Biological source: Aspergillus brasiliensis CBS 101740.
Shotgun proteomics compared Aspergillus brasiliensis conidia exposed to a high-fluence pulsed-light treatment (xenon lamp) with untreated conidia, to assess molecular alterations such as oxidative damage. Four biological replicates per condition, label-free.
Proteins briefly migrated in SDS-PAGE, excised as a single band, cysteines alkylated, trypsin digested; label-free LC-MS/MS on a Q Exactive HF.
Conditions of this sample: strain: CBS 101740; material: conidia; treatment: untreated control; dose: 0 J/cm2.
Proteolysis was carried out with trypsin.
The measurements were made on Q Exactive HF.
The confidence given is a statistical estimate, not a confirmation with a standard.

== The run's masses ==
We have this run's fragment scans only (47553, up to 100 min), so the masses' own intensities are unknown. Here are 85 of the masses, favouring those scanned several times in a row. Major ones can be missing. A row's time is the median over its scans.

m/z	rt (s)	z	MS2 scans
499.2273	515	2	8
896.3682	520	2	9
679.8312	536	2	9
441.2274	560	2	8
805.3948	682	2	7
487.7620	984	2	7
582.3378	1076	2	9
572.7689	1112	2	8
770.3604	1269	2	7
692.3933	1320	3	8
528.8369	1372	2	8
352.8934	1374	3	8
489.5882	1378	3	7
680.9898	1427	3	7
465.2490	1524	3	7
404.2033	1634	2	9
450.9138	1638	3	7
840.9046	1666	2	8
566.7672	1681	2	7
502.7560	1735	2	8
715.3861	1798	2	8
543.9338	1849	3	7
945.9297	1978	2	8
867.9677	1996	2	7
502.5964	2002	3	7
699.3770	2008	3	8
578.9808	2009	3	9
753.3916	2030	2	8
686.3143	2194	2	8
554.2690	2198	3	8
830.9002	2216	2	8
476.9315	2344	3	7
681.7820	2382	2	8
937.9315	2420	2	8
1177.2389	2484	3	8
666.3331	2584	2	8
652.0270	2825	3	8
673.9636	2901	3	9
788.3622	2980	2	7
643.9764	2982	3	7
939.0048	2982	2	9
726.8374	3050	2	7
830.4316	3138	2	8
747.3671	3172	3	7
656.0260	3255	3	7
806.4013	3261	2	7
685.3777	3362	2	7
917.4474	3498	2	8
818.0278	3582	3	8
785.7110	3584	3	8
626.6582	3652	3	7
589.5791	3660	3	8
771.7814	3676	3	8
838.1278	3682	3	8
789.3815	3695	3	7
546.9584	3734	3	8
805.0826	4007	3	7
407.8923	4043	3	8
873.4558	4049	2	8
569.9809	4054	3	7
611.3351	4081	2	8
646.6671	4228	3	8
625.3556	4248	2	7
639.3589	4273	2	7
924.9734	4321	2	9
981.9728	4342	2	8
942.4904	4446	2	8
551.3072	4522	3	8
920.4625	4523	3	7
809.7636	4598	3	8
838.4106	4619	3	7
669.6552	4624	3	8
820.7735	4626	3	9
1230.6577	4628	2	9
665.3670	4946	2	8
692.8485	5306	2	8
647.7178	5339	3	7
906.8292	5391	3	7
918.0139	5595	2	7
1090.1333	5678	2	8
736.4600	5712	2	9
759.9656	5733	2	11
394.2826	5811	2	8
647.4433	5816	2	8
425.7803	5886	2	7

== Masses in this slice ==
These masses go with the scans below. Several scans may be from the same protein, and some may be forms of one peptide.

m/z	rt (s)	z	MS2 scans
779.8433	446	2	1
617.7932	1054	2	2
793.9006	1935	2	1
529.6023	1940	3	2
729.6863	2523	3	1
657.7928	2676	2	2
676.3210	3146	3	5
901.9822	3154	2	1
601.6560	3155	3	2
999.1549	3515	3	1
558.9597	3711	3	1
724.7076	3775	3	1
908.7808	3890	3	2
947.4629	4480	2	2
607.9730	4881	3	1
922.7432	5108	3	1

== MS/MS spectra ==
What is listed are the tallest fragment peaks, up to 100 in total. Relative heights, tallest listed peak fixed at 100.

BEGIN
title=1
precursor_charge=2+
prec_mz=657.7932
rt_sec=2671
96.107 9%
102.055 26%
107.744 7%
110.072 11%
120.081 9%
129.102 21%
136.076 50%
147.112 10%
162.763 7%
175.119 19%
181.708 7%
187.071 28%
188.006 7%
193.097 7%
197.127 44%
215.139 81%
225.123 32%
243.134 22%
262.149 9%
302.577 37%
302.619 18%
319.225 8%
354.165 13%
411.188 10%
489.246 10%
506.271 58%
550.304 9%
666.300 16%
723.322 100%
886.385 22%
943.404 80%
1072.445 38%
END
Top candidate: ELEGYGC(cam)PFSR
Match probability: 99%
Source protein: Succinate dehydrogenase [ubiquinone] flavoprotein subunit, mitochondrial (ASPBRDRAFT_71746, A0A1L9UVK9)
Fragment annotation: a1 at 102.055, Imm-F at 120.081, Imm-Y at 136.076, y1 at 175.119, int. EG at 187.071, a2 at 215.139, b2-H2O at 225.123, b2 at 243.134, y2 at 262.149, b3-H2O at 354.165, b4-H2O at 411.188, y4-NH3 at 489.246, y4 at 506.271, y5 at 666.300, y6 at 723.322, y7 at 886.385, y8 at 943.404, y9 at 1072.445

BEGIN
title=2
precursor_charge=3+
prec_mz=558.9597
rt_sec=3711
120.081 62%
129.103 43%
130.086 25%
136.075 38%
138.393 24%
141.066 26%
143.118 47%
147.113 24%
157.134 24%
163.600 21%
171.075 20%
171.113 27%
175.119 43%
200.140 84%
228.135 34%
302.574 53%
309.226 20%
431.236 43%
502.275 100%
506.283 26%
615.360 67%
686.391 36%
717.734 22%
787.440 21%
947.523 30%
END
Top candidate: NLLTC(cam)ASQTAIAAANR
Match probability: 90%
Source protein: Succinate dehydrogenase [ubiquinone] flavoprotein subunit, mitochondrial (ASPBRDRAFT_71746, A0A1L9UVK9)
Fragment annotation: y1 at 175.119, a2 at 200.140, b2 at 228.135, y4 at 431.236, y5 at 502.275, y6 at 615.360, y7 at 686.391, y8 at 787.440

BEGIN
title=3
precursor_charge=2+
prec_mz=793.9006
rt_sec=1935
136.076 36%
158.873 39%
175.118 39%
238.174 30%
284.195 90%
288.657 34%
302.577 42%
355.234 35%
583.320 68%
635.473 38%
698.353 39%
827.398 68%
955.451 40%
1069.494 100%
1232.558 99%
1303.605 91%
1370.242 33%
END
Top candidate: GIIAYNQEDGTLHR
Match probability: 99%
Source protein: Succinate dehydrogenase [ubiquinone] flavoprotein subunit, mitochondrial (ASPBRDRAFT_71746, A0A1L9UVK9)
Fragment annotation: Imm-Y at 136.076, y1 at 175.118, b3 at 284.195, b4 at 355.234, y5 at 583.320, y6 at 698.353, y7 at 827.398, y8 at 955.451, y9 at 1069.494, y10 at 1232.558, y11 at 1303.605

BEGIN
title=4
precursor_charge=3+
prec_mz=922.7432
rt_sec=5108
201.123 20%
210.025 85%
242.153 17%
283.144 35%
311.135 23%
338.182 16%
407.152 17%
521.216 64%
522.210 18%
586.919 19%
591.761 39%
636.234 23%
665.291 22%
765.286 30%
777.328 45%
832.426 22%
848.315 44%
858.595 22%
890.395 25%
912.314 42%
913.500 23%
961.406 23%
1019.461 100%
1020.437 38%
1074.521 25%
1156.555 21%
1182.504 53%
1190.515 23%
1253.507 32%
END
Top candidate: HNTNYFIEYFALDLLM(ox)EDGEC(cam)R
Match probability: 90%
Source protein: Succinate dehydrogenase [ubiquinone] flavoprotein subunit, mitochondrial (ASPBRDRAFT_71746, A0A1L9UVK9)
Fragment annotation: int. YF-CO at 283.144, int. YF at 311.135, y4 at 521.216, b9(2+) at 591.761, y5 at 636.234, b10(2+) at 665.291, y6 at 765.286, b6 at 777.328, y7-CH4SO at 848.315, b7 at 890.395, y7 at 912.314, y8-CH4SO at 961.406, b8 at 1019.461, b9 at 1182.504, y10 at 1253.507

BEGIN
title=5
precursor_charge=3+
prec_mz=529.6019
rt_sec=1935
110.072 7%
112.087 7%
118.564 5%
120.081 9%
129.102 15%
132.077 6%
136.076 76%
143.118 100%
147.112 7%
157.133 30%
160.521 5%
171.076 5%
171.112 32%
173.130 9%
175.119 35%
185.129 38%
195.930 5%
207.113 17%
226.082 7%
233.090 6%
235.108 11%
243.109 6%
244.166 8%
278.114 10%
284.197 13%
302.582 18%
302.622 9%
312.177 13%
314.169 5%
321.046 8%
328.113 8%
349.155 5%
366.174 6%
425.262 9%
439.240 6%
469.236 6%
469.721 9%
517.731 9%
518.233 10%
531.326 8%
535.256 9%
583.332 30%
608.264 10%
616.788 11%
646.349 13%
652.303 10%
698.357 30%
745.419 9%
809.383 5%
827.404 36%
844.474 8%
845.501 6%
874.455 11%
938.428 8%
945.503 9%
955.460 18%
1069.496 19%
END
Same neutral mass as scan 3, at another charge and at about the same time. The peaks in common include scan 3's b3, y1, y5, y6, y7, y8 and y9.
Top candidate: GIIAYNQEDGTLHR
Match probability: 99%
Source protein: Succinate dehydrogenase [ubiquinone] flavoprotein subunit, mitochondrial (ASPBRDRAFT_71746, A0A1L9UVK9)
Fragment annotation: Imm-H at 110.072, Imm-R-NH3 at 112.087, Imm-Y at 136.076, a2 at 143.118, int. IA-CO at 157.133, b2 at 171.112, y1 at 175.119, int. IA at 185.129, int. AY-CO at 207.113, int. AY at 235.108, int. NQ at 243.109, int. YN at 278.114, b3 at 284.197, y2 at 312.177, y3 at 425.262, y8-H2O(2+) at 469.236, y8-NH3(2+) at 469.721, y9(2+) at 535.256, y5 at 583.332, y10-NH3(2+) at 608.264, y10(2+) at 616.788, y11(2+) at 652.303, y6 at 698.357, y7-H2O at 809.383, y7 at 827.404, y8-NH3 at 938.428, y8 at 955.460, y9 at 1069.496

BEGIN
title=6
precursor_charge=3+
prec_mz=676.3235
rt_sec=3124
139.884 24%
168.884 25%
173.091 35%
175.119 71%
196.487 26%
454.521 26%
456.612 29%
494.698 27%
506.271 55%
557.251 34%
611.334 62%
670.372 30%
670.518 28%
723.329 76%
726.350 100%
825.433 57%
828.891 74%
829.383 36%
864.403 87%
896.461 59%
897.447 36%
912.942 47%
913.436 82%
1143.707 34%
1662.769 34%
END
Top candidate: EAPASVRELEGYGC(cam)PFSR with an M+2 precursor
Match probability: 90%
Source protein: Succinate dehydrogenase [ubiquinone] flavoprotein subunit, mitochondrial (ASPBRDRAFT_71746, A0A1L9UVK9)
Fragment annotation: a2 at 173.091, y1 at 175.119, y4 at 506.271, y6 at 723.329, y14(2+) at 828.891, y15(2+) at 864.403, y16(2+) at 912.942, y16(2+) 13C at 913.436

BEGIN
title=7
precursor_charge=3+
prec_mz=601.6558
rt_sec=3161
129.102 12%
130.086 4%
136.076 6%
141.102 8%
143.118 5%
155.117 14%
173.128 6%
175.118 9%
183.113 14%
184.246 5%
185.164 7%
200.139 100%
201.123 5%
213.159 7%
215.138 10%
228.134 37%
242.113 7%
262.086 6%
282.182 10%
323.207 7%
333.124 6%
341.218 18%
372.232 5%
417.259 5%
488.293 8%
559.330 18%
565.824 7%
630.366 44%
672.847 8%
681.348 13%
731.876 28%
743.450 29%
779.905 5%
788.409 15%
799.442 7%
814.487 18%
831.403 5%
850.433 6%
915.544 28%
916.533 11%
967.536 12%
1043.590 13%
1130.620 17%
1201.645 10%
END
Relative to scan 2, the neutral mass is about 128.09 Da heavier. Shared peaks include that scan's b2. Moved by the same mass: that scan's y4 to 559.330 (y5 here), y5 to 630.366 (y6 here), y6 to 743.450 (y7 here), y7 to 814.487 (y8 here), y8 to 915.544 (y9 here).
Top candidate: NLLTC(cam)ASQTAIAAANRK
Match probability: 99%
Source protein: Succinate dehydrogenase [ubiquinone] flavoprotein subunit, mitochondrial (ASPBRDRAFT_71746, A0A1L9UVK9)
Fragment annotation: y1-H2O at 129.102, y1-NH3 at 130.086, a2 at 200.139, int. LT at 215.138, b2 at 228.134, int. TC(cam) at 262.086, b3-H2O at 323.207, int. TC(cam)A at 333.124, b3 at 341.218, y7(2+) at 372.232, y3 at 417.259, y4 at 488.293, y5 at 559.330, y11(2+) at 565.824, y6 at 630.366, y13-NH3(2+) at 672.847, y13(2+) at 681.348, y14(2+) at 731.876, y7 at 743.450, y15-NH3(2+) at 779.905, y15(2+) at 788.409, y8 at 814.487, y9 at 915.544, y10 at 1043.590, y11 at 1130.620, y12 at 1201.645

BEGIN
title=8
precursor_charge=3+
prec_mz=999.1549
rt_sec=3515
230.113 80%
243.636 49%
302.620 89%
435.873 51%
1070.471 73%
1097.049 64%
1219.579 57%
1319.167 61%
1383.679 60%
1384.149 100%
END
Top candidate: TQESLDEGVEKVTAIDQSFDQVGTKDR
Match probability: 60%
Source protein: Succinate dehydrogenase [ubiquinone] flavoprotein subunit, mitochondrial (ASPBRDRAFT_71746, A0A1L9UVK9), if the peptide is right
Fragment annotation: b2 at 230.113, b10-H2O at 1070.471, y20(2+) at 1097.049, y24(2+) at 1319.167, y25(2+) at 1383.679

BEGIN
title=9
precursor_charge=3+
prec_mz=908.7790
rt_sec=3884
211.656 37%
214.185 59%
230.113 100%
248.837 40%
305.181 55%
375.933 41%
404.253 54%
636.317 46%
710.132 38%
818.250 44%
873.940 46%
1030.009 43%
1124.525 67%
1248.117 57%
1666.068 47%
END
Top candidate: TQESLDEGVEKVTAIDQSFDQVGTK
Match probability: 60%
Source protein: Succinate dehydrogenase [ubiquinone] flavoprotein subunit, mitochondrial (ASPBRDRAFT_71746, A0A1L9UVK9), if the peptide is right
Fragment annotation: b2 at 230.113, y3 at 305.181, y4 at 404.253, y10 at 1124.525, y23(2+) at 1248.117

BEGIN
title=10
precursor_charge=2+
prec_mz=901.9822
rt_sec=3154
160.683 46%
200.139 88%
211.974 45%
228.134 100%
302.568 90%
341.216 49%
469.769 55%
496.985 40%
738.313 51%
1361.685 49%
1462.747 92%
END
Top candidate: NLLTC(cam)ASQTAIAAANRK
Match probability: 60%
Source protein: Succinate dehydrogenase [ubiquinone] flavoprotein subunit, mitochondrial (ASPBRDRAFT_71746, A0A1L9UVK9), if the peptide is right
Fragment annotation: a2 at 200.139, b2 at 228.134, b3 at 341.216, y13 at 1361.685, y14 at 1462.747

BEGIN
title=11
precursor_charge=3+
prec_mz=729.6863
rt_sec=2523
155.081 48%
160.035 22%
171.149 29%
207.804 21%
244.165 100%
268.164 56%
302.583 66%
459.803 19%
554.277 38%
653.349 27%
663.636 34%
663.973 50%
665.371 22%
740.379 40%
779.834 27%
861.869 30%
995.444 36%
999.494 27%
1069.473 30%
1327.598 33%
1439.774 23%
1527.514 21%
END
Top candidate: VVPGLYAC(cam)GEAAC(cam)VSVHGANR
Match probability: 90%
Source protein: Succinate dehydrogenase [ubiquinone] flavoprotein subunit, mitochondrial (ASPBRDRAFT_71746, A0A1L9UVK9)
Fragment annotation: a2 at 171.149, int. PGL at 268.164, y5 at 554.277, y6 at 653.349, y19(3+) at 663.636, y19(3+) 13C at 663.973, y7 at 740.379, y15(2+) at 779.834, y9 at 999.494, y13 at 1327.598

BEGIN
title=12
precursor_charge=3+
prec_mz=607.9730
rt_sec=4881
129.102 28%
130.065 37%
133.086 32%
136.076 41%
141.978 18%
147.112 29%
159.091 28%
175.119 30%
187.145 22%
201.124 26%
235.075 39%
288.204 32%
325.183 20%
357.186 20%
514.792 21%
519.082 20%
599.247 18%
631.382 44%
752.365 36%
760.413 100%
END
Top candidate: SM(ox)IWNSDLVETLELR
Match probability: 90%
Source protein: Succinate dehydrogenase [ubiquinone] flavoprotein subunit, mitochondrial (ASPBRDRAFT_71746, A0A1L9UVK9)
Fragment annotation: Imm-W at 159.091, y1 at 175.119, b2 at 235.075, y2 at 288.204, y5 at 631.382, y6 at 760.413

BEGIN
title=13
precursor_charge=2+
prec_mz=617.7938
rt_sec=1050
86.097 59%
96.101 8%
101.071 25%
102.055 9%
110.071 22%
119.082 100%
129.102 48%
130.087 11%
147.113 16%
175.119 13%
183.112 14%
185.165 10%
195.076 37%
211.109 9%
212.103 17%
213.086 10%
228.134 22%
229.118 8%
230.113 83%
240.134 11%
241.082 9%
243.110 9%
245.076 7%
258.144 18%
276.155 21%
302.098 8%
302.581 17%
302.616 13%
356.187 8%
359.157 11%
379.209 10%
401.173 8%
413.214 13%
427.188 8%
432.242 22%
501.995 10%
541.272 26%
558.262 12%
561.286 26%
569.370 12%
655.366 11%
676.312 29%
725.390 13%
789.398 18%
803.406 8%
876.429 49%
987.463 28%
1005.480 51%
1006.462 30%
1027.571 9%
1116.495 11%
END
Top candidate: TQESLDEGVEK
Match probability: 99%
Source protein: Succinate dehydrogenase [ubiquinone] flavoprotein subunit, mitochondrial (ASPBRDRAFT_71746, A0A1L9UVK9)
Fragment annotation: Imm-L/I at 86.097, Imm-Q at 101.071, Imm-E at 102.055, y1-H2O at 129.102, y1-NH3 at 130.087, y1 at 147.113, b2-H2O at 212.103, b2-NH3 at 213.086, int. LD at 229.118, b2 at 230.113, int. DE at 245.076, y2-H2O at 258.144, y2 at 276.155, int. DEG at 302.098, b3 at 359.157, y4 at 432.242, y10-H2O(2+) at 558.262, y5 at 561.286, y6 at 676.312, y7 at 789.398, y8 at 876.429, y9-H2O at 987.463, y9 at 1005.480, y10-NH3 at 1116.495

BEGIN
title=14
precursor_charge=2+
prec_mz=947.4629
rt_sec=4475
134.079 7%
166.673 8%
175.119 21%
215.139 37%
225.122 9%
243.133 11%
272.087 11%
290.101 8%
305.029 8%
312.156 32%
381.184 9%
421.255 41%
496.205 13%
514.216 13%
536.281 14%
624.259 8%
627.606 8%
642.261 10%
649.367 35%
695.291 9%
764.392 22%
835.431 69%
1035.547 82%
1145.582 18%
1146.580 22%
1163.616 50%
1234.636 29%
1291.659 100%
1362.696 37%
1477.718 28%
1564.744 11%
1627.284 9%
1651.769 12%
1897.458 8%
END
Top candidate: ELSSDAGAQSIADLDFVR
Match probability: 99%
Source protein: Succinate dehydrogenase [ubiquinone] flavoprotein subunit, mitochondrial (ASPBRDRAFT_71746, A0A1L9UVK9)
Fragment annotation: y1 at 175.119, a2 at 215.139, b2-H2O at 225.122, b2 at 243.133, b3-H2O at 312.156, y3 at 421.255, b5-H2O at 514.216, y4 at 536.281, b7-H2O at 642.261, y5 at 649.367, y6 at 764.392, y7 at 835.431, y9 at 1035.547, y10-H2O at 1145.582, y10-NH3 at 1146.580, y10 at 1163.616, y11 at 1234.636, y12 at 1291.659, y13 at 1362.696, y14 at 1477.718, y15 at 1564.744, y16 at 1651.769

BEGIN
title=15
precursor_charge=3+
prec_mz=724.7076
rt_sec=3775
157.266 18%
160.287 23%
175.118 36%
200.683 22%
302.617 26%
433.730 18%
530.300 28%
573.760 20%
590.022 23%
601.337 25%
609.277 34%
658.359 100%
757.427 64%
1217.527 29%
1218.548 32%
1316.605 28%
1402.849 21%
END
Top candidate: YPIIDHEYDAVVVGAGGAGLR
Match probability: 90%
Source protein: Succinate dehydrogenase [ubiquinone] flavoprotein subunit, mitochondrial (ASPBRDRAFT_71746, A0A1L9UVK9)
Fragment annotation: y1 at 175.118, y6 at 530.300, b9(2+) at 573.760, y7 at 601.337, b10(2+) at 609.277, y8 at 658.359, y9 at 757.427, b10 at 1217.527, b11 at 1316.605

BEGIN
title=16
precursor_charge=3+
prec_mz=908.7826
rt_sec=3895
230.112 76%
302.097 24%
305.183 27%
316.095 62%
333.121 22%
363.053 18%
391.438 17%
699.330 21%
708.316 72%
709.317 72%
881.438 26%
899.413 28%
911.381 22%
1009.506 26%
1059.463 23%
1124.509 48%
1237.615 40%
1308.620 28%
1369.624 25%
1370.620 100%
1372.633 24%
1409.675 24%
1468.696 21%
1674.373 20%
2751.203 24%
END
Top candidate: TQESLDEGVEKVTAIDQSFDQVGTK
Match probability: 90%
Source protein: Succinate dehydrogenase [ubiquinone] flavoprotein subunit, mitochondrial (ASPBRDRAFT_71746, A0A1L9UVK9)
Fragment annotation: b2 at 230.112, int. DEG at 302.097, y3 at 305.183, y8 at 881.438, y9 at 1009.506, y10 at 1124.509, y11 at 1237.615, y12 at 1308.620, y13 at 1409.675

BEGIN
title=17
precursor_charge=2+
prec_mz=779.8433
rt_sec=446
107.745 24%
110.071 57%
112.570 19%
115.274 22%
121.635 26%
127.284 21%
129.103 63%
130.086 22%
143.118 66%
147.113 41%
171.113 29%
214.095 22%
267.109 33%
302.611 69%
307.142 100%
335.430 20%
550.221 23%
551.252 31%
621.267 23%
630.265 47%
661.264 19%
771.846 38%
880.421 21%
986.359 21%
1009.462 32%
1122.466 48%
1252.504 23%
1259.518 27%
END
Top candidate: AVEHNTLDENEC(cam)K
Match probability: 99%
Source protein: Succinate dehydrogenase [ubiquinone] flavoprotein subunit, mitochondrial (ASPBRDRAFT_71746, A0A1L9UVK9)
Fragment annotation: Imm-H at 110.071, y1-H2O at 129.103, y1-NH3 at 130.086, a2 at 143.118, y1 at 147.113, b2 at 171.113, int. EH at 267.109, y2 at 307.142, y4 at 550.221, b5 at 551.252, y10-H2O(2+) at 621.267, y10(2+) at 630.265, y5-H2O at 661.264, b8 at 880.421, b9 at 1009.462, y9 at 1122.466, y10 at 1259.518

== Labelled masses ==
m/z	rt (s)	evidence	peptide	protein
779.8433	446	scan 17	AVEHNTLDENEC(cam)K	Succinate dehydrogenase [ubiquinone] flavoprotein subunit, mitochondrial (A0A1L9UVK9)
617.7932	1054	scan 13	TQESLDEGVEK	Succinate dehydrogenase [ubiquinone] flavoprotein subunit, mitochondrial (A0A1L9UVK9)
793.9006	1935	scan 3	GIIAYNQEDGTLHR	Succinate dehydrogenase [ubiquinone] flavoprotein subunit, mitochondrial (A0A1L9UVK9)
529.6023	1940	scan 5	GIIAYNQEDGTLHR	Succinate dehydrogenase [ubiquinone] flavoprotein subunit, mitochondrial (A0A1L9UVK9)
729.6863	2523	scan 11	VVPGLYAC(cam)GEAAC(cam)VSVHGANR	Succinate dehydrogenase [ubiquinone] flavoprotein subunit, mitochondrial (A0A1L9UVK9)
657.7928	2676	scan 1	ELEGYGC(cam)PFSR	Succinate dehydrogenase [ubiquinone] flavoprotein subunit, mitochondrial (A0A1L9UVK9)
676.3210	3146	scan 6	EAPASVRELEGYGC(cam)PFSR with an M+2 precursor	Succinate dehydrogenase [ubiquinone] flavoprotein subunit, mitochondrial (A0A1L9UVK9)
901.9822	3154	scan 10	NLLTC(cam)ASQTAIAAANRK (uncertain)	Succinate dehydrogenase [ubiquinone] flavoprotein subunit, mitochondrial (A0A1L9UVK9), if the peptide is right
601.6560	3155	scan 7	NLLTC(cam)ASQTAIAAANRK	Succinate dehydrogenase [ubiquinone] flavoprotein subunit, mitochondrial (A0A1L9UVK9)
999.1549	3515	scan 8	TQESLDEGVEKVTAIDQSFDQVGTKDR (uncertain)	Succinate dehydrogenase [ubiquinone] flavoprotein subunit, mitochondrial (A0A1L9UVK9), if the peptide is right
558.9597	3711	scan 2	NLLTC(cam)ASQTAIAAANR	Succinate dehydrogenase [ubiquinone] flavoprotein subunit, mitochondrial (A0A1L9UVK9)
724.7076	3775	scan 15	YPIIDHEYDAVVVGAGGAGLR	Succinate dehydrogenase [ubiquinone] flavoprotein subunit, mitochondrial (A0A1L9UVK9)
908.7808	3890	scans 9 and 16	TQESLDEGVEKVTAIDQSFDQVGTK	Succinate dehydrogenase [ubiquinone] flavoprotein subunit, mitochondrial (A0A1L9UVK9)
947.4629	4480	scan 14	ELSSDAGAQSIADLDFVR	Succinate dehydrogenase [ubiquinone] flavoprotein subunit, mitochondrial (A0A1L9UVK9)
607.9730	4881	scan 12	SM(ox)IWNSDLVETLELR	Succinate dehydrogenase [ubiquinone] flavoprotein subunit, mitochondrial (A0A1L9UVK9)
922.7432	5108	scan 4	HNTNYFIEYFALDLLM(ox)EDGEC(cam)R	Succinate dehydrogenase [ubiquinone] flavoprotein subunit, mitochondrial (A0A1L9UVK9)

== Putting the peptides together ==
- Scans 1, 2, 3, 4, 5, 6, 7, 11, 12, 13, 14, 15, 16 and 17: 13 peptides of Succinate dehydrogenase [ubiquinone] flavoprotein subunit, mitochondrial (ASPBRDRAFT_71746, A0A1L9UVK9). These scans cover residues 53-73, 143-160, 209-244, 430-450, 482-499, 527-551, 554-585 and 625-637 of its 646 residues. Scans 8, 9 and 10 may belong here too.